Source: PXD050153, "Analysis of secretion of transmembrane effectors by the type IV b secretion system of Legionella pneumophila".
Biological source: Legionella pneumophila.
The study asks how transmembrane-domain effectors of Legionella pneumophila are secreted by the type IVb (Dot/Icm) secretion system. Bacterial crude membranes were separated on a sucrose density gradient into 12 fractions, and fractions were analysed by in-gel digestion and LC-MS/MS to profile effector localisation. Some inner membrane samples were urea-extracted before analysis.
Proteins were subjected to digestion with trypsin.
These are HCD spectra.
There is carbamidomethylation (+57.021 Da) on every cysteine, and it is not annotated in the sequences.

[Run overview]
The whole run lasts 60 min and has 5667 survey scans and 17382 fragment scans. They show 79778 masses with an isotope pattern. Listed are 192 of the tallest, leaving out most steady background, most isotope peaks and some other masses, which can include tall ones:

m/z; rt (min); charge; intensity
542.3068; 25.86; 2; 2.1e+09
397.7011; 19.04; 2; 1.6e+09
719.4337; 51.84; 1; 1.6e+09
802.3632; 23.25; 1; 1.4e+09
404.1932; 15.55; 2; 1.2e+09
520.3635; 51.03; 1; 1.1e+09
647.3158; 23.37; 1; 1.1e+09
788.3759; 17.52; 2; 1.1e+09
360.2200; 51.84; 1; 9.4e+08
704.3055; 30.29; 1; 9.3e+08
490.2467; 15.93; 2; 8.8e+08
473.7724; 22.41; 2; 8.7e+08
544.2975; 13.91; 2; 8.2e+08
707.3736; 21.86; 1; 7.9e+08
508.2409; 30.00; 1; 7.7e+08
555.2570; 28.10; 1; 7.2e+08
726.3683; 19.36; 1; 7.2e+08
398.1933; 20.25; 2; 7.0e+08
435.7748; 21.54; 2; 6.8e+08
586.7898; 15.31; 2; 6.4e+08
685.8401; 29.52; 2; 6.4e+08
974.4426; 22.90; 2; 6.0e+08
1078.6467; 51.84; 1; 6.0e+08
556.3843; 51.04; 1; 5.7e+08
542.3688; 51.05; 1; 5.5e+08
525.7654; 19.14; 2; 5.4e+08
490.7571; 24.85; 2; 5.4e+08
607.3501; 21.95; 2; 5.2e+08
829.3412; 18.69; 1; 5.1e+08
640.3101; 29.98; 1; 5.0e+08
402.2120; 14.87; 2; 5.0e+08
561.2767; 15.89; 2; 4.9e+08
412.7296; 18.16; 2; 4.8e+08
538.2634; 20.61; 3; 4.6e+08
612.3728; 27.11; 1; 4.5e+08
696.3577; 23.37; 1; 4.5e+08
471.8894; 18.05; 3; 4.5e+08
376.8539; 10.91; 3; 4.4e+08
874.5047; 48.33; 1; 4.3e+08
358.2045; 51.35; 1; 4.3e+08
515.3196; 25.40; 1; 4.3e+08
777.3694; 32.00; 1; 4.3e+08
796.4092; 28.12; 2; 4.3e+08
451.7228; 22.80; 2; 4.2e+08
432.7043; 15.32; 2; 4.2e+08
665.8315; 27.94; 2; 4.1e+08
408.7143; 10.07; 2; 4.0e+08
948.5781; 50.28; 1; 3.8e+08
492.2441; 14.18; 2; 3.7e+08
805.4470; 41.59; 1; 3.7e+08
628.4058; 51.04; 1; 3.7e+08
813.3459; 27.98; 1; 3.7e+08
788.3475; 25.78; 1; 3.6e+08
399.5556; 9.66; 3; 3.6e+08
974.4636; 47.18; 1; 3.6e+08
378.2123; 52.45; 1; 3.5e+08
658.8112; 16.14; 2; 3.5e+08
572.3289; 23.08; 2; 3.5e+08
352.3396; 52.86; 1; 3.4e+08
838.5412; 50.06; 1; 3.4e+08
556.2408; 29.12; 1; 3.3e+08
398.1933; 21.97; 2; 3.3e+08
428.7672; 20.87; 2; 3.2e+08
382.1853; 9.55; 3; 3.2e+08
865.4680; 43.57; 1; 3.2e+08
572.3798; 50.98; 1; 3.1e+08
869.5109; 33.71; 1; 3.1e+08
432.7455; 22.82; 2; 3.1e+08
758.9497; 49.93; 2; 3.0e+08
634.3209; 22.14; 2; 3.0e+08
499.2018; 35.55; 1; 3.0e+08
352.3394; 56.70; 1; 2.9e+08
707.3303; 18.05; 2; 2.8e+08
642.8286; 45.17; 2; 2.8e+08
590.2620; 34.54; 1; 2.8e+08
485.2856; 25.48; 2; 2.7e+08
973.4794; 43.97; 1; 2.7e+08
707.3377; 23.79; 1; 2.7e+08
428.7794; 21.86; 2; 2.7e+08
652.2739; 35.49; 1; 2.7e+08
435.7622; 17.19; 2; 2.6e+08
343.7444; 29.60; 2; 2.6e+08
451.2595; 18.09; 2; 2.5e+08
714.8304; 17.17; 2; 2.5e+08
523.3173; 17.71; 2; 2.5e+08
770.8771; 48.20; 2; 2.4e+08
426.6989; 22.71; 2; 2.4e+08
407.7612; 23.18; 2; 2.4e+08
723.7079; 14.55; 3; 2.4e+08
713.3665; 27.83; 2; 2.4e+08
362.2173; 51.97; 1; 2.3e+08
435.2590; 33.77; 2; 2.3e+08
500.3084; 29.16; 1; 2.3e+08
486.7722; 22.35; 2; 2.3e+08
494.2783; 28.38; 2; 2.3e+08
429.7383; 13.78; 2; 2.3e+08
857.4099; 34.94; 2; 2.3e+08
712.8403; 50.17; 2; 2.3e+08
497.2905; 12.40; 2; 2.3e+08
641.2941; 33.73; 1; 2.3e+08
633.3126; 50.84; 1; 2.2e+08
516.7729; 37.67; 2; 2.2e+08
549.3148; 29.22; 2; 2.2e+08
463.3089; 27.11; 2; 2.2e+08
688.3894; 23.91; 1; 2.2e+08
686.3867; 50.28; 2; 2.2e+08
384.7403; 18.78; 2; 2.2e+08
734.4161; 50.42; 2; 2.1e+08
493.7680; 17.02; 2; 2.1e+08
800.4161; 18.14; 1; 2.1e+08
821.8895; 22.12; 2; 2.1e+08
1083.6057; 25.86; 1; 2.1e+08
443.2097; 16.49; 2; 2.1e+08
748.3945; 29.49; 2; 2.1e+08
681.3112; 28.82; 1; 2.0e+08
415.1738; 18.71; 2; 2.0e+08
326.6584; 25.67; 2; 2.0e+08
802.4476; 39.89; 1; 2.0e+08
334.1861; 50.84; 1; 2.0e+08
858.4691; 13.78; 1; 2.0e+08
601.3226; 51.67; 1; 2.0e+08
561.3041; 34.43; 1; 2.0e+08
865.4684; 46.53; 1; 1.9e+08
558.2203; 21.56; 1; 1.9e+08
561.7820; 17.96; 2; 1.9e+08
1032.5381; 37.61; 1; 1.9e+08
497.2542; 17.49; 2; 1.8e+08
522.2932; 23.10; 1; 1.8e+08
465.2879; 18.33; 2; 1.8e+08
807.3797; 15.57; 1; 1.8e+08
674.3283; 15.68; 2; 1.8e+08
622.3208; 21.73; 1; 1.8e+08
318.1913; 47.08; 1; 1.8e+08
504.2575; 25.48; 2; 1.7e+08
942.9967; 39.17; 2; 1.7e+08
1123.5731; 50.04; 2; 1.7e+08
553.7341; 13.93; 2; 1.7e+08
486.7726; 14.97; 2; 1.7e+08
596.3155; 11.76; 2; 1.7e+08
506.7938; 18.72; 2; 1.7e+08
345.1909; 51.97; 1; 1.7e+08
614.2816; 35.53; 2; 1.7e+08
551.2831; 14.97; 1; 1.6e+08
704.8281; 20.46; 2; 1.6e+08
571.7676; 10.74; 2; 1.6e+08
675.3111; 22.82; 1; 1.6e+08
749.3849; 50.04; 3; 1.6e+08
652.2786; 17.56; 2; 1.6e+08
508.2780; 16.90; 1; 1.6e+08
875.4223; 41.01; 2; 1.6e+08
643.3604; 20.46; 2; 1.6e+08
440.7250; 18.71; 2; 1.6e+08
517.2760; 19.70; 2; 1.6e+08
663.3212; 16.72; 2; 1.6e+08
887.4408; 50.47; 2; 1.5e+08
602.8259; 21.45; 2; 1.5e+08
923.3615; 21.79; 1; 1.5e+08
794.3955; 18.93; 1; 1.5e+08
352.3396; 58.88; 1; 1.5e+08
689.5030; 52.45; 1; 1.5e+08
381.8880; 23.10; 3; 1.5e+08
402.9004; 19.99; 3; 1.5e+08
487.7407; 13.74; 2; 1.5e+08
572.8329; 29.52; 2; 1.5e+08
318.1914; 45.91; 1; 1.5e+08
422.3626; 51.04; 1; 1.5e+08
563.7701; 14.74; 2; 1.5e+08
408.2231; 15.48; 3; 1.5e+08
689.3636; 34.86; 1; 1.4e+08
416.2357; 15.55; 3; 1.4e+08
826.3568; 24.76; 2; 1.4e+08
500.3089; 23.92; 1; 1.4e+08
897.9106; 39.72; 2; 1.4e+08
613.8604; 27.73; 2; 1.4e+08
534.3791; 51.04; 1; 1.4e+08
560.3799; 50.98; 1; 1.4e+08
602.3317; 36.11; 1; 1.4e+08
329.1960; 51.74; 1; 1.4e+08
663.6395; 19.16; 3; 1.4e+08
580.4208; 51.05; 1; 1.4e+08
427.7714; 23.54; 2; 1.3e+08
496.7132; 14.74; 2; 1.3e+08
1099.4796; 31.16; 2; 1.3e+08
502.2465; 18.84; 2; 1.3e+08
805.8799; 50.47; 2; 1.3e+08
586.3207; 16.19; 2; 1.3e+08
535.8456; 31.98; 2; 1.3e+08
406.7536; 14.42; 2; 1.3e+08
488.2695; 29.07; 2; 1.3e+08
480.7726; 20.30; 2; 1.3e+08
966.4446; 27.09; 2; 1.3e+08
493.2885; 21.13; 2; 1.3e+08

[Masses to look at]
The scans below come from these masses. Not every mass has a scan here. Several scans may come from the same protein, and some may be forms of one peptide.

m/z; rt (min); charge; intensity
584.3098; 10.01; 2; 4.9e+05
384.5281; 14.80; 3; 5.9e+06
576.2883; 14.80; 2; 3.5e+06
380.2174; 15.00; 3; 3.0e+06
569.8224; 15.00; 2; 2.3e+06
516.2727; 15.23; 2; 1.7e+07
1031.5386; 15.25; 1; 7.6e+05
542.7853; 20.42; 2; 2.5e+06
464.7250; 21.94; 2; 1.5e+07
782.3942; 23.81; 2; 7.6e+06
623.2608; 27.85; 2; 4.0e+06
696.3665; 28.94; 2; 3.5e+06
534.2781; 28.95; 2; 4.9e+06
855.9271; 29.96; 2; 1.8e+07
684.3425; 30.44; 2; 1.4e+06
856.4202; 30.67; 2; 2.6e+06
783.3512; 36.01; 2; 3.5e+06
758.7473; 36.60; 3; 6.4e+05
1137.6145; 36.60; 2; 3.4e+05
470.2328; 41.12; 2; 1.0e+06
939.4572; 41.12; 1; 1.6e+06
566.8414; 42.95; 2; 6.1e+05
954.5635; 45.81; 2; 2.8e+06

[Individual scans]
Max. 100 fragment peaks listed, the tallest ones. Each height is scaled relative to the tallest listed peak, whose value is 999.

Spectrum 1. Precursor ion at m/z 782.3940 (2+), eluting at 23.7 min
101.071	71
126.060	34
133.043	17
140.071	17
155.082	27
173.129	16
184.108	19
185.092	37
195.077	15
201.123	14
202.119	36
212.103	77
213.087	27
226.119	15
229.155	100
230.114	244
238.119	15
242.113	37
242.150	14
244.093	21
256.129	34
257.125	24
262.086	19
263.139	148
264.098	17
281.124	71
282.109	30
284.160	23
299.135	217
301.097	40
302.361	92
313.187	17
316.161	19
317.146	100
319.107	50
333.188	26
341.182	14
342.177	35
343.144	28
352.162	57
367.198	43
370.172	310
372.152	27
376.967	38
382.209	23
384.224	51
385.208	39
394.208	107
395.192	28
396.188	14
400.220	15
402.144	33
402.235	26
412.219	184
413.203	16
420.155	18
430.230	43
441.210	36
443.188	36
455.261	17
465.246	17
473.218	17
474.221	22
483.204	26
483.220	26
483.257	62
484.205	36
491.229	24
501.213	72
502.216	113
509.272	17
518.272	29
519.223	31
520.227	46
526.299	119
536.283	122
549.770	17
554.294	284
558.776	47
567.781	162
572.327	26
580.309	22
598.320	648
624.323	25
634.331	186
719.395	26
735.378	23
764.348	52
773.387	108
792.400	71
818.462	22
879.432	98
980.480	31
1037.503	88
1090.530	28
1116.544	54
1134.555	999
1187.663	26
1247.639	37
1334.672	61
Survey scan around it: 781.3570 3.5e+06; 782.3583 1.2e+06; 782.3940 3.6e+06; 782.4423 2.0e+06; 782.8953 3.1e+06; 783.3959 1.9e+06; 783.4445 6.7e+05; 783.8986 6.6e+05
Assignments:
333.19	y3
634.33	y6
735.38	y7
792.40	y8
879.43	y9
980.48	y10
1037.50	y11
1134.56	y12
567.78	y12(2+)
1247.64	y13
624.32	y13(2+)
1334.67	y14
230.11	b2
317.15	b3
430.23	b4
316.16	y3-NH3
1116.54	y12-H2O
558.78	y12-H2O(2+)
212.10	b2-H2O
213.09	b2-NH3
299.14	b3-H2O
412.22	b4-H2O
413.20	b4-NH3
509.27	b5-H2O
101.07	a1
202.12	a2
402.24	a4
773.39	precursor-H2O(2+)
155.08	internal PG
173.13	internal SL-CO
201.12	internal SL
238.12	internal PGT-H2O
256.13	internal PGT
First choice: QTSLPGTSGTPGFTGR - 99%
Protein: Porin family protein (JBJ86_06135, A0AAN5PIP3)

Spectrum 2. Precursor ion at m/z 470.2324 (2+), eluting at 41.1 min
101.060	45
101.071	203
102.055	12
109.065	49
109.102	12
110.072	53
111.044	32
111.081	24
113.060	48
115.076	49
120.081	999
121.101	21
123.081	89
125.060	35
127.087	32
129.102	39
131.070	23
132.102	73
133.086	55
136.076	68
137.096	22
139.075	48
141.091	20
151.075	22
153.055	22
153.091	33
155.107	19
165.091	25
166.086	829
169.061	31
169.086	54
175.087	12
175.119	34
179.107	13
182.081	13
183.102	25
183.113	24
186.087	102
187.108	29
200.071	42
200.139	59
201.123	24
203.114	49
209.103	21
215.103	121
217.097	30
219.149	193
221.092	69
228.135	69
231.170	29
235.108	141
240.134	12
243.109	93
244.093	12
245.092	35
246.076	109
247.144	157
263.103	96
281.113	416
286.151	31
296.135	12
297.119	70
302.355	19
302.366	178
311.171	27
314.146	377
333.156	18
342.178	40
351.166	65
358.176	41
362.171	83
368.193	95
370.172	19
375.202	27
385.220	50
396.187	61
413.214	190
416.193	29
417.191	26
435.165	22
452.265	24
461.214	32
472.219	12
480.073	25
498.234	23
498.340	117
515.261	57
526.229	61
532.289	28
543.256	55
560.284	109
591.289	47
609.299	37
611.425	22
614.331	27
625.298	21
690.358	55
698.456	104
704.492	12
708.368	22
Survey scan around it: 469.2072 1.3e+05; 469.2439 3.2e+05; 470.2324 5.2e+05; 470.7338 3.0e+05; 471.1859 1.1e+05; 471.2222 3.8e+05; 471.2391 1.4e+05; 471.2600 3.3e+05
Assignments:
166.09	y1
281.11	y2
186.09	b2
314.15	b3
413.21	b4
560.28	b5
263.10	y2-H2O
362.17	y3-H2O
169.06	b2-NH3
296.14	b3-H2O
297.12	b3-NH3
396.19	b4-NH3
543.26	b5-NH3
286.15	a3
385.22	a4
532.29	a5
187.11	internal VD-CO
200.14	internal QV-CO
215.10	internal VD
219.15	internal VF-CO
228.14	internal QV
243.11	internal NQ
247.14	internal VF
342.18	internal NQV
375.20	internal QVF
101.07	immonium Q
120.08	immonium F
First choice: ANQVFVDF - 99%
Protein: Porin family protein (JBJ86_06135, A0AAN5PIP3)

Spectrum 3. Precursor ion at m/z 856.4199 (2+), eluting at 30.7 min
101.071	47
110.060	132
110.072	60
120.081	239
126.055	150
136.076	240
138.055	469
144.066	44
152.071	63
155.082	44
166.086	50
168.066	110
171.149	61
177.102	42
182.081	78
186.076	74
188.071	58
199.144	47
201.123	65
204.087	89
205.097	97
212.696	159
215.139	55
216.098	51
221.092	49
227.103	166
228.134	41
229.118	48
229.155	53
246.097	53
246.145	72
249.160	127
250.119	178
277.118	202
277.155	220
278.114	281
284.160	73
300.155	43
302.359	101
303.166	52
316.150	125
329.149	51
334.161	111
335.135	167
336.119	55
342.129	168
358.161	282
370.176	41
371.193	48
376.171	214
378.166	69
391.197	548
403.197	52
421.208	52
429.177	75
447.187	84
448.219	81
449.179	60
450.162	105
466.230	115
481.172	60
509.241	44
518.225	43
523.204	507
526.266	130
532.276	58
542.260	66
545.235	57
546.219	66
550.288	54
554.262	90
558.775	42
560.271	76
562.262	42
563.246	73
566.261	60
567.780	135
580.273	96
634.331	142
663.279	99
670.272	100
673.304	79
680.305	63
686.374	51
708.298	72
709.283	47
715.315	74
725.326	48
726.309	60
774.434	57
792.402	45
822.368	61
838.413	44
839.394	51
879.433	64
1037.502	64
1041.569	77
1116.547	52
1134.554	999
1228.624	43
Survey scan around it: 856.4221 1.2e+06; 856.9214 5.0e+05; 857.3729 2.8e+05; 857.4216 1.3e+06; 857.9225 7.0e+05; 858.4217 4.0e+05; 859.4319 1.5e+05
Relative to scan 1, this peptide measures about 148.05 Da heavier. Shared peaks include scan 1's y6, y8, y9, y11, y12 and y12(2+). Moved by the same mass: scan 1's b2 to 378.17 (b3 here).
Assignments:
634.33	y6
792.40	y8
879.43	y9
1037.50	y11
1134.55	y12
567.78	y12(2+)
277.12	b2
378.17	b3
1116.55	y12-H2O
558.78	y12-H2O(2+)
447.19	b4-H2O
560.27	b5-H2O
403.20	internal TPGF
120.08	immonium F
First choice: FQ[Deamidated]TSLPGTSGTPGFTGR - 90%
Protein: Porin family protein (JBJ86_06135, A0AAN5PIP3)

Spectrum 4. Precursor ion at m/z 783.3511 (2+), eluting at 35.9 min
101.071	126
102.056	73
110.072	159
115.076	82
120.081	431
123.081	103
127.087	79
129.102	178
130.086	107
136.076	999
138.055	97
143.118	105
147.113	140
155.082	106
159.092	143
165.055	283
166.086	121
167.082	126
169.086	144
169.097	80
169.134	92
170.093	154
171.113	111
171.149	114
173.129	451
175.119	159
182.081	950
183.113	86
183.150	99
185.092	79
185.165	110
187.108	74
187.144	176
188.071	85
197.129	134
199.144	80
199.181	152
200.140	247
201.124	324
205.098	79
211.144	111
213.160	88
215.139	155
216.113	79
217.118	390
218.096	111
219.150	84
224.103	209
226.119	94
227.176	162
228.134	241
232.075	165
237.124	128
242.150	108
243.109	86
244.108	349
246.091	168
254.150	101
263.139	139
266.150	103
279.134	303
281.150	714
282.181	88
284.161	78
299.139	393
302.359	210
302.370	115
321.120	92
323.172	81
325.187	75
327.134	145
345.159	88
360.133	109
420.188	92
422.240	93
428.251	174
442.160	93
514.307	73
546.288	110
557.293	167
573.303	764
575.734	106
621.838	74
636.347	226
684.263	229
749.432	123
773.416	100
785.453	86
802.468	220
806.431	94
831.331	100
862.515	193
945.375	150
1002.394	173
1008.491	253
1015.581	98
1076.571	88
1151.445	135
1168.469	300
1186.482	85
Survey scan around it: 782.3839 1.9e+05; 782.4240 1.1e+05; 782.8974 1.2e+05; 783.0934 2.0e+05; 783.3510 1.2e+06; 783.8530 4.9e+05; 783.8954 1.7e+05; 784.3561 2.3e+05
Assignments:
182.08	y1
281.15	y2
327.13	b2
442.16	b3
684.26	b6
831.33	b7
945.38	b8
1002.39	b9
1186.48	b11
263.14	y2-H2O
546.29	y5-H2O
1168.47	b11-H2O
299.14	a2
243.11	internal GGQ
266.15	internal PSV-H2O
284.16	internal PSV
101.07	immonium Q
120.08	immonium F
136.08	immonium Y
First choice: YYDGGQFNGPSVVY - 99%
Protein: Porin family protein (JBJ86_06135, A0AAN5PIP3)

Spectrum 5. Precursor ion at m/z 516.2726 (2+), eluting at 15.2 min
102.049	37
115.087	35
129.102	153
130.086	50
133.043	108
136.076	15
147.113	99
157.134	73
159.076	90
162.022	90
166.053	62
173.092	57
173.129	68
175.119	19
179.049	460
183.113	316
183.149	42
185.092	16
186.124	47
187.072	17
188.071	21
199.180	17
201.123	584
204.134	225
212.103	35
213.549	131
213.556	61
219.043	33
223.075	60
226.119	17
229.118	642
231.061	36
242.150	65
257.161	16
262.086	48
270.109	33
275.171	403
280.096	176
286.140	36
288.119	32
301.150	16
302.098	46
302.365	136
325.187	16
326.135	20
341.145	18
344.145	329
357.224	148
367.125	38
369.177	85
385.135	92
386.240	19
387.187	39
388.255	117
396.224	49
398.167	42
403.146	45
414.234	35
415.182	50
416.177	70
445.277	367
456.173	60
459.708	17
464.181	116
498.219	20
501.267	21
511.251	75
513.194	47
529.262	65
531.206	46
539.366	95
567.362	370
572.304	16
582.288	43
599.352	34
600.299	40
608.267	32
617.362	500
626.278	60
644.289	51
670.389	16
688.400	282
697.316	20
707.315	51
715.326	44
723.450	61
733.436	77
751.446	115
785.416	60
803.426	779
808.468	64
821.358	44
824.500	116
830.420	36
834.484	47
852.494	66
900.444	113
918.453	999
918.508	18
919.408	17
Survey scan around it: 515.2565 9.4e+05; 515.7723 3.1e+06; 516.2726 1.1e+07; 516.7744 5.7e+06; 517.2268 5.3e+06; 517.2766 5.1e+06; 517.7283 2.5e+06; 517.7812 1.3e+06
Assignments:
147.11	y1
204.13	y2
275.17	y3
388.26	y4
445.28	y5
617.36	y7
688.40	y8
803.43	y9
918.45	y10
229.12	b2
344.15	b3
415.18	b4
644.29	b7
129.10	y1-H2O
130.09	y1-NH3
186.12	y2-H2O
257.16	y3-H2O
599.35	y7-H2O
670.39	y8-H2O
785.42	y9-H2O
900.44	y10-H2O
326.14	b3-H2O
498.22	b5-H2O
626.28	b7-H2O
201.12	a2
387.19	a4
159.08	internal DA-CO
173.09	internal AT
187.07	internal DA
231.06	internal DD
242.15	internal AGL
270.11	internal DAT-H2O
288.12	internal DAT
301.15	internal ATAG
302.10	internal DDA
403.15	internal DDAT
First choice: IDDATAGLAGK - 99%
Protein: VWA domain-containing protein (JBK99_14025, A0A4Q5N8Q7)

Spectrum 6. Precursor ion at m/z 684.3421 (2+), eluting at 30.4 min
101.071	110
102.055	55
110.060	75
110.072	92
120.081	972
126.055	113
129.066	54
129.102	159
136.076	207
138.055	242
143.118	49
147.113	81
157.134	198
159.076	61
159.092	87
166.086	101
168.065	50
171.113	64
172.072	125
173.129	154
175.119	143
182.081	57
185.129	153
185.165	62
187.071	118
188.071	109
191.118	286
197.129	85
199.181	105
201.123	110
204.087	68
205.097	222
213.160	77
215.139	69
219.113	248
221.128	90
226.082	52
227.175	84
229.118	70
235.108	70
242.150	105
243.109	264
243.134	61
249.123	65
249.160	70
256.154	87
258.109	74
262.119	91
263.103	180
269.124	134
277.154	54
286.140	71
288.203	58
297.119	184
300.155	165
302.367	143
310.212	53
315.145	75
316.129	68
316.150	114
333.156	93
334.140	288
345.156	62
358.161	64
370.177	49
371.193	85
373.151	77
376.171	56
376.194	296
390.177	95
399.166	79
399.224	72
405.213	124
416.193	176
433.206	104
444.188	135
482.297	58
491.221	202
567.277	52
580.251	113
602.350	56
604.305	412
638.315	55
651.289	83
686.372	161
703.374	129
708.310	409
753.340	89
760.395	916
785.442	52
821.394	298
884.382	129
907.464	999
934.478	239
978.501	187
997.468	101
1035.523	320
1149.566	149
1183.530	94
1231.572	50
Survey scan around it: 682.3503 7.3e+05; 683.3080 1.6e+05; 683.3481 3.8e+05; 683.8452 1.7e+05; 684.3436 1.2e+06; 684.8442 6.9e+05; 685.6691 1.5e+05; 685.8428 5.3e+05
Assignments:
175.12	y1
376.19	y3
491.22	y4
604.31	y5
703.37	y6
760.40	y7
907.46	y8
978.50	y9
1035.52	y10
1149.57	y11
219.11	b2
333.16	b3
390.18	b4
315.15	b3-H2O
316.13	b3-NH3
373.15	b4-NH3
444.19	b5-NH3
191.12	a2
243.11	internal ANG
120.08	immonium F
First choice: FANGAFGVIDNSR - 99%
Protein: Myo-inositol 2-dehydrogenase (idhA, A0A378K5I8)

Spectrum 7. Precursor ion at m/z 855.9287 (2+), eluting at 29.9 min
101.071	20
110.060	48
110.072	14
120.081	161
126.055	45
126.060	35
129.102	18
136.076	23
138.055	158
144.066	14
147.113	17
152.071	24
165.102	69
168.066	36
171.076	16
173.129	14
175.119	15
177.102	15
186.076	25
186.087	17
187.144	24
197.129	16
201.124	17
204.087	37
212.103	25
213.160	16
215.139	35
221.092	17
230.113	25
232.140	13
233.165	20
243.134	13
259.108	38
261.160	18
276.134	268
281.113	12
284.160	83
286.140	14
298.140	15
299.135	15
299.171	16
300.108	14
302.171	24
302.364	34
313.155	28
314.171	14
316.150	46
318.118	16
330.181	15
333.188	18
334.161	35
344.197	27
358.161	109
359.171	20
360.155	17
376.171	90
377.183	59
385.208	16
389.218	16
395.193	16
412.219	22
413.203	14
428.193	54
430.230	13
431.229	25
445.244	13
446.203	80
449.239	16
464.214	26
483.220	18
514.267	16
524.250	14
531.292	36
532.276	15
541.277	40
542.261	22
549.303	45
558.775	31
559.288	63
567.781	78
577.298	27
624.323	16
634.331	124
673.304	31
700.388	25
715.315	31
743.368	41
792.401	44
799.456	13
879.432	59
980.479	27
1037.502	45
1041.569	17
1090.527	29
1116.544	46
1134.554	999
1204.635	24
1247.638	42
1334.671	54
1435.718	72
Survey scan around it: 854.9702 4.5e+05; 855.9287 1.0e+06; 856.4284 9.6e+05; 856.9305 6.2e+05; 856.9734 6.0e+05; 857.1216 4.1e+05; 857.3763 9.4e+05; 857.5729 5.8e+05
Compared with scan 3, the neutral mass is about 0.98 Da lighter. Shared peaks include that scan's y6, y8, y9, y11, y12 and y12(2+). Shifted by that mass: scan 3's b2 to 276.13, b3 to 377.18.
Assignments:
175.12	y1
232.14	y2
333.19	y3
634.33	y6
792.40	y8
879.43	y9
980.48	y10
1037.50	y11
1134.55	y12
567.78	y12(2+)
1247.64	y13
624.32	y13(2+)
1334.67	y14
1435.72	y15
276.13	b2
377.18	b3
464.21	b4
577.30	b5
1116.54	y12-H2O
558.78	y12-H2O(2+)
259.11	b2-NH3
359.17	b3-H2O
360.16	b3-NH3
446.20	b4-H2O
559.29	b5-H2O
549.30	a5
173.13	internal SL-CO
201.12	internal SL
212.10	internal QT-H2O
230.11	internal QT
284.16	internal TSL-H2O
302.17	internal TSL
430.23	internal QTSL
101.07	immonium Q
120.08	immonium F
First choice: FQTSLPGTSGTPGFTGR - 99%
Protein: Porin family protein (JBJ86_06135, A0AAN5PIP3)

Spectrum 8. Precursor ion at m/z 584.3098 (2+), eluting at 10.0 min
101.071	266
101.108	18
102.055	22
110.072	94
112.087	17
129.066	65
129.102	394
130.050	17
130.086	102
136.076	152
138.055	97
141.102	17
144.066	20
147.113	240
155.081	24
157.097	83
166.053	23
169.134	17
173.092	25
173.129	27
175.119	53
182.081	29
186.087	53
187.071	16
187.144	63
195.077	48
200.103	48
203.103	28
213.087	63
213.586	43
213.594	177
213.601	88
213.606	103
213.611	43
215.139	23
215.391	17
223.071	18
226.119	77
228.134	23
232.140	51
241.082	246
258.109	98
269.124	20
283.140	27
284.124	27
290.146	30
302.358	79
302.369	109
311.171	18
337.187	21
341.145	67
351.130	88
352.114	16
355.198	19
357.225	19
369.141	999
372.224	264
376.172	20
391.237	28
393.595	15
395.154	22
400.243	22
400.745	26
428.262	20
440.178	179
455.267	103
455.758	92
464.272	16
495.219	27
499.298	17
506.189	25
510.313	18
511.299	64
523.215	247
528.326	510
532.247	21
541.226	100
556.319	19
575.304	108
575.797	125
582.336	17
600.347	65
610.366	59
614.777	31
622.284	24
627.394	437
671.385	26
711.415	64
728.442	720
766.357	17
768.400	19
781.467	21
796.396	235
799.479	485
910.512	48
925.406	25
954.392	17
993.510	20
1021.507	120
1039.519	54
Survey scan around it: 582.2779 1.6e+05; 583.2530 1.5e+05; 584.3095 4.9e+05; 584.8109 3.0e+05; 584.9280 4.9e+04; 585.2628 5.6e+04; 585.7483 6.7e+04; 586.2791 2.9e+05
Assignments:
147.11	y1
372.22	y3
528.33	y4
627.39	y5
728.44	y6
799.48	y7
400.24	y7(2+)
464.27	y8(2+)
241.08	b2
369.14	b3
440.18	b4
541.23	b5
796.40	b7
1021.51	b9
129.10	y1-H2O
130.09	y1-NH3
355.20	y3-NH3
510.31	y4-H2O
511.30	y4-NH3
610.37	y5-NH3
711.42	y6-NH3
781.47	y7-H2O
391.24	y7-H2O(2+)
910.51	y8-NH3
455.27	y8-H2O(2+)
455.76	y8-NH3(2+)
223.07	b2-H2O
351.13	b3-H2O
352.11	b3-NH3
523.22	b5-H2O
622.28	b6-H2O
213.09	a2
341.15	a3
768.40	a7
993.51	a9
575.30	precursor-H2O(2+)
575.80	precursor-NH3(2+)
155.08	internal AT-H2O
173.09	internal AT
200.10	internal QA
226.12	internal PQ
258.11	internal EQ
357.23	internal TVR
428.26	internal ATVR
101.07	immonium Q
101.11	immonium K
102.06	immonium E
112.09	immonium R-NH3
First choice: [Gln->pyro-Glu]-QEQATVRPQK - 99%
Protein: VWA domain-containing protein (JBK99_14025, A0A4Q5N8Q7)

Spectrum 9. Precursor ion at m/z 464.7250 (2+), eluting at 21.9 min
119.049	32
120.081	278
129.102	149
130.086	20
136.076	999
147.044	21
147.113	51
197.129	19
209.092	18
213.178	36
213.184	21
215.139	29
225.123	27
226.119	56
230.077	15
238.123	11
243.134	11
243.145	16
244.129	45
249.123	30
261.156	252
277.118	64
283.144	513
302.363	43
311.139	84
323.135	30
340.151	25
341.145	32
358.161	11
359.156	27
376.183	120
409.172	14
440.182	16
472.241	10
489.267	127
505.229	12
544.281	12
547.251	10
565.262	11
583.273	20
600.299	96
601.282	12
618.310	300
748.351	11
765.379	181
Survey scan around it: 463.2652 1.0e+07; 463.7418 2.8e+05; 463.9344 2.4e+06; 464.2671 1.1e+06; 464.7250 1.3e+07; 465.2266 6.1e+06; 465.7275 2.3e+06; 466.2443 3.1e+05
Assignments:
147.11	y1
261.16	y2
376.18	y3
489.27	y4
618.31	y5
765.38	y6
311.14	b2
440.18	b3
129.10	y1-H2O
130.09	y1-NH3
243.15	y2-H2O
244.13	y2-NH3
359.16	y3-NH3
472.24	y4-NH3
600.30	y5-H2O
601.28	y5-NH3
748.35	y6-NH3
283.14	a2
215.14	internal EL-CO
225.12	internal EL-H2O
230.08	internal DN
243.13	internal EL
249.12	internal FE-CO
277.12	internal FE
340.15	internal ELD-H2O
358.16	internal ELD
505.23	internal FELD
120.08	immonium F
136.08	immonium Y
First choice: YFELDNK - 99%
Protein: Porin family protein (JBJ86_06135, A0AAN5PIP3)

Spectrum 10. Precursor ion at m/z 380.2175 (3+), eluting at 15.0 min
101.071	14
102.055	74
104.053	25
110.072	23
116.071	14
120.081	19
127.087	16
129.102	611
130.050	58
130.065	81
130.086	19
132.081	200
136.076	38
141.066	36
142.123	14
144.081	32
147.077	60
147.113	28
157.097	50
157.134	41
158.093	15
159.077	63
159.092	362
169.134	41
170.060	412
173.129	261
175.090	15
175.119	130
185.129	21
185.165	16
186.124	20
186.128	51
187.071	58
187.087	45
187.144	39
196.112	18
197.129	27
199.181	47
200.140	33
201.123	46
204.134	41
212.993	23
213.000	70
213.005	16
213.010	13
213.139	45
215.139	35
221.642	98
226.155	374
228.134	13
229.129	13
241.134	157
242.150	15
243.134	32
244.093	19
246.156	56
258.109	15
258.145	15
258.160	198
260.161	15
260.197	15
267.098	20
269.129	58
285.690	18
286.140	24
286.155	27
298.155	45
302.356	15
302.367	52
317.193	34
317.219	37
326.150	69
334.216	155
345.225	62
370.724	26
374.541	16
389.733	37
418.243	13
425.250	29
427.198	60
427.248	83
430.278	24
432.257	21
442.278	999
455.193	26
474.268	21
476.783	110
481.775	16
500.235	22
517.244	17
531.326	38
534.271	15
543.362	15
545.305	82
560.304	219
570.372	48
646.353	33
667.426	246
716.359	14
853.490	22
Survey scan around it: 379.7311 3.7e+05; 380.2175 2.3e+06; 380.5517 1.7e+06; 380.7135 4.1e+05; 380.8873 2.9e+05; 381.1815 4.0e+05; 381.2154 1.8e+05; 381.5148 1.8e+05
Assignments:
175.12	y1
246.16	y2
345.23	y3
442.28	y4
221.64	y4(2+)
570.37	y5
285.69	y5(2+)
667.43	y6
334.22	y6(2+)
853.49	y8
427.25	y8(2+)
476.78	y9(2+)
286.16	b2
158.09	y1-NH3
229.13	y2-NH3
425.25	y4-NH3
389.73	y7-H2O(2+)
418.24	y8-H2O(2+)
258.16	a2
374.54	precursor-NH3(3+)
286.14	internal VGE
102.06	immonium E
159.09	immonium W
First choice: WVGEPKPVAR - 99%
Protein: VWA domain-containing protein (JBK99_14025, A0A4Q5N8Q7)

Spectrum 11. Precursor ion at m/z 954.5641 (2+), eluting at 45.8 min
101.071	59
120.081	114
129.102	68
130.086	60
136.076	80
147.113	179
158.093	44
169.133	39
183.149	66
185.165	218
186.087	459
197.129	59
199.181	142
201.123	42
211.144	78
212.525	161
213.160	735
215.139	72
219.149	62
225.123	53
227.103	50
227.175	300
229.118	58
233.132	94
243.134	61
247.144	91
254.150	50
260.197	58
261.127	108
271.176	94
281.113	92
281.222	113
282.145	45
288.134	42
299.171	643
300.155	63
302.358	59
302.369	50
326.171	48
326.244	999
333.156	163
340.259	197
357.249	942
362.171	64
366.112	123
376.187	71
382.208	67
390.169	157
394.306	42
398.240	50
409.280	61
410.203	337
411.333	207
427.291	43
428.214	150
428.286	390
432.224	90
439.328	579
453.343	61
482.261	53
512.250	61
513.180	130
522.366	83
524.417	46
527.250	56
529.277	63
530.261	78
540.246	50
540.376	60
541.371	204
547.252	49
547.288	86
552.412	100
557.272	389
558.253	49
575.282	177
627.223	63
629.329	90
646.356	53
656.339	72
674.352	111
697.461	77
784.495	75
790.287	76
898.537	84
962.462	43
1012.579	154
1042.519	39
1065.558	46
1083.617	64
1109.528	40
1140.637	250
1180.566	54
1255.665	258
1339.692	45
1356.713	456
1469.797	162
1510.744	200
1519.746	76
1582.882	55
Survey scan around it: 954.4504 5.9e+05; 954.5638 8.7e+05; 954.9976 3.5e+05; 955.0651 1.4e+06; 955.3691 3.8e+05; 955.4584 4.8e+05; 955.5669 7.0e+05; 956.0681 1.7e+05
Assignments:
147.11	y1
260.20	y2
357.25	y3
428.29	y4
541.37	y5
697.46	y7
784.50	y8
898.54	y9
1012.58	y10
1083.62	y11
1140.64	y12
1255.67	y13
1356.71	y14
1469.80	y15
1582.88	y16
213.16	b2
326.24	b3
439.33	b4
552.41	b5
129.10	y1-H2O
130.09	y1-NH3
1339.69	y14-NH3
185.17	a2
411.33	a4
524.42	a5
158.09	internal AN-CO
183.15	internal PL-CO
186.09	internal AN
197.13	internal LT-H2O
199.18	internal II-CO
211.14	internal PL
215.14	internal LT
227.18	internal II
340.26	internal IIL
453.34	internal IILL
First choice: VIILLTDGANNSGVLAPLK - 99%
Protein: VWA domain-containing protein (JBK99_14025, A0A4Q5N8Q7)

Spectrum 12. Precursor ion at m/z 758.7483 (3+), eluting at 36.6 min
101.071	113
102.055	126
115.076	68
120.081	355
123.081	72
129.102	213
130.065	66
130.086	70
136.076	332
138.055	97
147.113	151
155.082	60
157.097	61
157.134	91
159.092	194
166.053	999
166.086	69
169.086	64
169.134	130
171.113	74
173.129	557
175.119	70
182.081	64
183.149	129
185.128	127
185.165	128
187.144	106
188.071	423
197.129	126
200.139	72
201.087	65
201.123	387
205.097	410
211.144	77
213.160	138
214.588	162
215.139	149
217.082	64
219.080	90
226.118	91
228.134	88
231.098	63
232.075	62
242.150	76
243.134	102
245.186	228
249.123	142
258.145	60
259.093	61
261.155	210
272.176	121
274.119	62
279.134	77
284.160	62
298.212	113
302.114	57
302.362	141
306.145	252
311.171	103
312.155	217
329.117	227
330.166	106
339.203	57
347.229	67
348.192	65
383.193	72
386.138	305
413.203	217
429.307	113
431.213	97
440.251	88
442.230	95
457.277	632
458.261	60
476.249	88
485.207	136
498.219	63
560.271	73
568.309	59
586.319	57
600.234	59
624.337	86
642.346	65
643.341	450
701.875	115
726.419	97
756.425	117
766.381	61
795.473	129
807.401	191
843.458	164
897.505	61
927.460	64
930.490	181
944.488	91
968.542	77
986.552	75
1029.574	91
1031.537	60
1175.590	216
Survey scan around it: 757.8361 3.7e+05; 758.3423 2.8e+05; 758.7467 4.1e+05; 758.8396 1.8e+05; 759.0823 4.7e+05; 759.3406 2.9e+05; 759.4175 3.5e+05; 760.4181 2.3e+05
Assignments:
147.11	y1
261.16	y2
457.28	y4
586.32	y5
643.34	y6
756.43	y7
843.46	y8
930.49	y9
1031.54	y10
1175.59	y12
201.12	b2
258.15	b3
986.55	b11
129.10	y1-H2O
130.09	y1-NH3
440.25	y4-NH3
568.31	y5-H2O
442.23	b5-H2O
642.35	b7-H2O
897.51	b10-H2O
968.54	b11-H2O
173.13	a2
228.13	internal GVA
242.15	internal AIG
311.17	internal PVN
383.19	internal GEPV
102.06	immonium E
First choice: TVGTTTVVGVAIGSTSSIGEPVNK - 99%
Protein: Porin family protein (JBJ86_06135, A0AAN5PIP3)

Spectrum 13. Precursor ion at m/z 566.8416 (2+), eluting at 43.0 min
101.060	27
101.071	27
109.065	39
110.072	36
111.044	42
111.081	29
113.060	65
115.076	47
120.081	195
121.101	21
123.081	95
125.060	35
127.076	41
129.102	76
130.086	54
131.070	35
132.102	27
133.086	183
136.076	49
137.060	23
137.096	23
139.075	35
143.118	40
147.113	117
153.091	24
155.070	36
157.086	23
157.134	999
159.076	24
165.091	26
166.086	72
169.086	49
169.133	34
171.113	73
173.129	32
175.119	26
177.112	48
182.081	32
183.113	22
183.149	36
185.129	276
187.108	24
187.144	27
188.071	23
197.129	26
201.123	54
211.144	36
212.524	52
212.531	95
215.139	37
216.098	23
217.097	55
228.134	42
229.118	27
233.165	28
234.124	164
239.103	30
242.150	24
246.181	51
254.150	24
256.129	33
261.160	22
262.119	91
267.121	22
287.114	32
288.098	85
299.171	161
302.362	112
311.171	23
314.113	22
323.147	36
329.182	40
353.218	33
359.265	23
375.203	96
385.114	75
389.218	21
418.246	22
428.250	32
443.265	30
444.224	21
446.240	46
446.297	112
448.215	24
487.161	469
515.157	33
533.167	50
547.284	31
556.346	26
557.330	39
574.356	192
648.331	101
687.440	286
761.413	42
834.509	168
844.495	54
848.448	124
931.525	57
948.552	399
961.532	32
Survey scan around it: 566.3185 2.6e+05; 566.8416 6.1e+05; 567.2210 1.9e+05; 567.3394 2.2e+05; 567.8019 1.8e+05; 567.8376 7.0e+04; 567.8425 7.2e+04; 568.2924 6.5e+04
Assignments:
147.11	y1
246.18	y2
359.27	y3
446.30	y4
574.36	y5
687.44	y6
834.51	y7
948.55	y8
185.13	b2
299.17	b3
446.24	b4
129.10	y1-H2O
130.09	y1-NH3
556.35	y5-H2O
557.33	y5-NH3
931.53	y8-NH3
157.13	a2
418.25	a4
173.13	internal SL-CO
183.11	internal SL-H2O
201.12	internal SL
216.10	internal QS
228.13	internal IN
233.17	internal FI-CO
234.12	internal NF-CO
242.15	internal IQ
261.16	internal FI
262.12	internal NF
311.17	internal IQS-H2O
329.18	internal IQS
375.20	internal INF
389.22	internal FIQ
428.25	internal QSLV
101.07	immonium Q
120.08	immonium F
First choice: AINFIQSLVK - 99%
Protein: Lpg1751 family Dot/Icm T4SS effector (JBK99_00925, A0AAN5PY42)

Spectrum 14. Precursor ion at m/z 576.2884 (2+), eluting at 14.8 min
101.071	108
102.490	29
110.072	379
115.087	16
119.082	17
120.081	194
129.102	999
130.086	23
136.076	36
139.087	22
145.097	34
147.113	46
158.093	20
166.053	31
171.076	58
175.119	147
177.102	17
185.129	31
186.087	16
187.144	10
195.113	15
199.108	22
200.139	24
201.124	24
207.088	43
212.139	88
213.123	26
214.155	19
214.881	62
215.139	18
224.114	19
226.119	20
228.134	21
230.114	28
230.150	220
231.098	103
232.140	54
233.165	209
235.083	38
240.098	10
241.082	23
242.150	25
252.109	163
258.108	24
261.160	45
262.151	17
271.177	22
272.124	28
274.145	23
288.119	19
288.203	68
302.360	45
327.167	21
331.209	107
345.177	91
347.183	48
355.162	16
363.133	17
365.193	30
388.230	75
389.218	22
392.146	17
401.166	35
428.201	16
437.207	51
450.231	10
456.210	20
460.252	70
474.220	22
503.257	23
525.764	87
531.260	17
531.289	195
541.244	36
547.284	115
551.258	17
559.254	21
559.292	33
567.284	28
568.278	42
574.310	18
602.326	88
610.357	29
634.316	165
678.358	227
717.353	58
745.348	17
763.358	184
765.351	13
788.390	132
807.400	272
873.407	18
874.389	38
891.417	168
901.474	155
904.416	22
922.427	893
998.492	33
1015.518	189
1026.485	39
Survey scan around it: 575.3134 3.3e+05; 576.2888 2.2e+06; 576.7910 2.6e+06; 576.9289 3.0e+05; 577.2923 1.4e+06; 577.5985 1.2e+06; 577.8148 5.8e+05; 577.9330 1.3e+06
Assignments:
175.12	y1
232.14	y2
331.21	y3
460.25	y4
531.29	y5
678.36	y6
807.40	y7
922.43	y8
525.76	y9(2+)
230.15	b2
345.18	b3
474.22	b4
158.09	y1-NH3
904.42	y8-H2O
212.14	b2-H2O
213.12	b2-NH3
327.17	b3-H2O
456.21	b4-H2O
567.28	precursor-H2O(2+)
392.15	internal DEF
120.08	immonium F
First choice: TKDEFAEVGR - 99%
Protein: Adenylate cyclase (ladC, Q8RNM6)

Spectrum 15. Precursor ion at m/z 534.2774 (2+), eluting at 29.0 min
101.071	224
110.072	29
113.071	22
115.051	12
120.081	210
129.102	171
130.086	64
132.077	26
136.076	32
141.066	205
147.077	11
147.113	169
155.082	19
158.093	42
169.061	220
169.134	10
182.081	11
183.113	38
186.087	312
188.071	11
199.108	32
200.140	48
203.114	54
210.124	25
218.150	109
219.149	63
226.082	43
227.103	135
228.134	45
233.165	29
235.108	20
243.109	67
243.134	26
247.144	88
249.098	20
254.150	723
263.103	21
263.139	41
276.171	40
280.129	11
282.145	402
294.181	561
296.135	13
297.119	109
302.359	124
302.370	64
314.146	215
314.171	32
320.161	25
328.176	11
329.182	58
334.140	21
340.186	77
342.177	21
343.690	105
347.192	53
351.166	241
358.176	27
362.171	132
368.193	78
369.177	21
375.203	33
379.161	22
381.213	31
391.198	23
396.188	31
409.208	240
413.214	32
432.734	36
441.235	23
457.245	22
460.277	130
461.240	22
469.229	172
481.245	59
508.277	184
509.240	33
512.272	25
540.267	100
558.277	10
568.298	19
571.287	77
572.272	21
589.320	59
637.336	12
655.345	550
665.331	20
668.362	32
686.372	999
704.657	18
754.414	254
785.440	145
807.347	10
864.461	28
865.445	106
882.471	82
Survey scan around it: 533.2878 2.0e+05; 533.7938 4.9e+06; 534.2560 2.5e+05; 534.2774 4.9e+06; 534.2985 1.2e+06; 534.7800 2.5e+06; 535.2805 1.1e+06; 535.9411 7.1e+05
Against scan 2, this peptide measures about 128.09 Da heavier. The peaks in common include scan 2's b2, b3 and b4. Shifted by that mass: that scan's y1 to 294.18 (y2 here), y2 to 409.21 (y3 here).
Assignments:
147.11	y1
294.18	y2
409.21	y3
508.28	y4
655.35	y5
328.18	y5(2+)
754.41	y6
882.47	y7
186.09	b2
314.15	b3
413.21	b4
129.10	y1-H2O
130.09	y1-NH3
276.17	y2-H2O
391.20	y3-H2O
637.34	y5-H2O
864.46	y7-H2O
865.45	y7-NH3
432.73	y7-H2O(2+)
169.06	b2-NH3
296.14	b3-H2O
297.12	b3-NH3
396.19	b4-NH3
158.09	a2
342.18	internal NQV
362.17	internal FVD
375.20	internal QVF
461.24	internal VFVD
509.24	internal FVDF
101.07	immonium Q
120.08	immonium F
First choice: ANQVFVDFK - 90%
Protein: Porin family protein (JBJ86_06135, A0AAN5PIP3)

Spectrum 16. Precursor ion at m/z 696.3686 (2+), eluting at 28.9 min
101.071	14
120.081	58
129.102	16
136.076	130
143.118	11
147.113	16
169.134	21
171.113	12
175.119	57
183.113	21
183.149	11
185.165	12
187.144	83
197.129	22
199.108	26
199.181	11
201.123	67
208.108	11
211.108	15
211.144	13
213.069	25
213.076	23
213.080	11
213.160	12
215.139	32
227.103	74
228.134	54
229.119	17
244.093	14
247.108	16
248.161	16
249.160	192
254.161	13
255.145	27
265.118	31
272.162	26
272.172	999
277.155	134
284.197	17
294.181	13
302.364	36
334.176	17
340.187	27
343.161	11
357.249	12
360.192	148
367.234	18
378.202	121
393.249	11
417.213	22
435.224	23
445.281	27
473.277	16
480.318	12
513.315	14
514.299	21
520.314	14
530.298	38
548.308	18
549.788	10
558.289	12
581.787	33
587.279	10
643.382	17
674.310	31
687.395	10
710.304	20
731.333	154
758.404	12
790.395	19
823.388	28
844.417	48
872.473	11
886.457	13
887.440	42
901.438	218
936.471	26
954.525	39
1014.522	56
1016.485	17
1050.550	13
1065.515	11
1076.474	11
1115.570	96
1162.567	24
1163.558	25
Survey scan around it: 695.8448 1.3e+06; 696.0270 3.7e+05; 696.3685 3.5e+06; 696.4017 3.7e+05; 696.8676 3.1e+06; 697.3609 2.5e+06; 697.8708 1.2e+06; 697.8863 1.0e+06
Assignments:
175.12	y1
272.17	y2
587.28	y5
674.31	y6
731.33	y7
844.42	y8
901.44	y9
1014.52	y10
1115.57	y11
558.29	y11(2+)
277.16	b2
378.20	b3
548.31	b5
254.16	y2-H2O
255.15	y2-NH3
360.19	b3-H2O
473.28	b4-H2O
530.30	b5-H2O
643.38	b6-H2O
249.16	a2
520.31	a5
143.12	internal IG-CO
171.11	internal IG
187.14	internal TI-CO
197.13	internal TI-H2O
215.14	internal TI
228.13	internal GLG
247.11	internal YT-H2O
265.12	internal YT
272.16	internal TIG
284.20	internal IGL
435.22	internal YTIG
136.08	immonium Y
First choice: IYTIGLGSEADPR - 90%
Protein: VWA domain-containing protein (JBK99_14025, A0A4Q5N8Q7)

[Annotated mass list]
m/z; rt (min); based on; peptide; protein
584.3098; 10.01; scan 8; [Gln->pyro-Glu]-QEQATVRPQK; VWA domain-containing protein (A0A4Q5N8Q7)
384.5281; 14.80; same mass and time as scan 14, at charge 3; TKDEFAEVGR; ladC
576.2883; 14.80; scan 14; TKDEFAEVGR; ladC
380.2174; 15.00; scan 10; WVGEPKPVAR; VWA domain-containing protein (A0A4Q5N8Q7)
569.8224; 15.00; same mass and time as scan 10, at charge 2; WVGEPKPVAR; VWA domain-containing protein (A0A4Q5N8Q7)
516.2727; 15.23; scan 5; IDDATAGLAGK; VWA domain-containing protein (A0A4Q5N8Q7)
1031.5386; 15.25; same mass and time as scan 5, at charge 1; IDDATAGLAGK; VWA domain-containing protein (A0A4Q5N8Q7)
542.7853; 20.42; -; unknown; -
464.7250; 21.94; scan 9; YFELDNK; Porin family protein (A0AAN5PIP3)
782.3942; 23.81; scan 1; QTSLPGTSGTPGFTGR; Porin family protein (A0AAN5PIP3)
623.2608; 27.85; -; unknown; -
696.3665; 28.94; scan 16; IYTIGLGSEADPR; VWA domain-containing protein (A0A4Q5N8Q7)
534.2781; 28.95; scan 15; ANQVFVDFK; Porin family protein (A0AAN5PIP3)
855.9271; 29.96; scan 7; FQTSLPGTSGTPGFTGR; Porin family protein (A0AAN5PIP3)
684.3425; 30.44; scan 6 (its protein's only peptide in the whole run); FANGAFGVIDNSR; idhA (rests on one peptide)
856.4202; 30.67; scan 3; FQ[Deamidated]TSLPGTSGTPGFTGR; Porin family protein (A0AAN5PIP3)
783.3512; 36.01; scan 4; YYDGGQFNGPSVVY; Porin family protein (A0AAN5PIP3)
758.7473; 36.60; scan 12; TVGTTTVVGVAIGSTSSIGEPVNK; Porin family protein (A0AAN5PIP3)
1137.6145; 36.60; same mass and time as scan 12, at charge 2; TVGTTTVVGVAIGSTSSIGEPVNK; Porin family protein (A0AAN5PIP3)
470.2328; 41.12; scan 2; ANQVFVDF; Porin family protein (A0AAN5PIP3)
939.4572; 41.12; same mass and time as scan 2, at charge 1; ANQVFVDF; Porin family protein (A0AAN5PIP3)
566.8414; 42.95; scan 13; AINFIQSLVK; Lpg1751 family Dot/Icm T4SS effector (A0AAN5PY42)
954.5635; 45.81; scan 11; VIILLTDGANNSGVLAPLK; VWA domain-containing protein (A0A4Q5N8Q7)

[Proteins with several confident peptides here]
- Scans 1, 2, 3, 4, 7, 9, 12 and 15: 7 peptides of Porin family protein (JBJ86_06135, A0AAN5PIP3). These scans cover residues 102-118, 123-129, 171-194, 222-235 and 253-261 of its 264 residues.
- Scans 5, 8, 10, 11 and 16: 5 peptides of VWA domain-containing protein (JBK99_14025, A0A4Q5N8Q7). These scans cover residues 86-95, 170-180, 204-222, 234-246 and 301-310 of its 352 residues.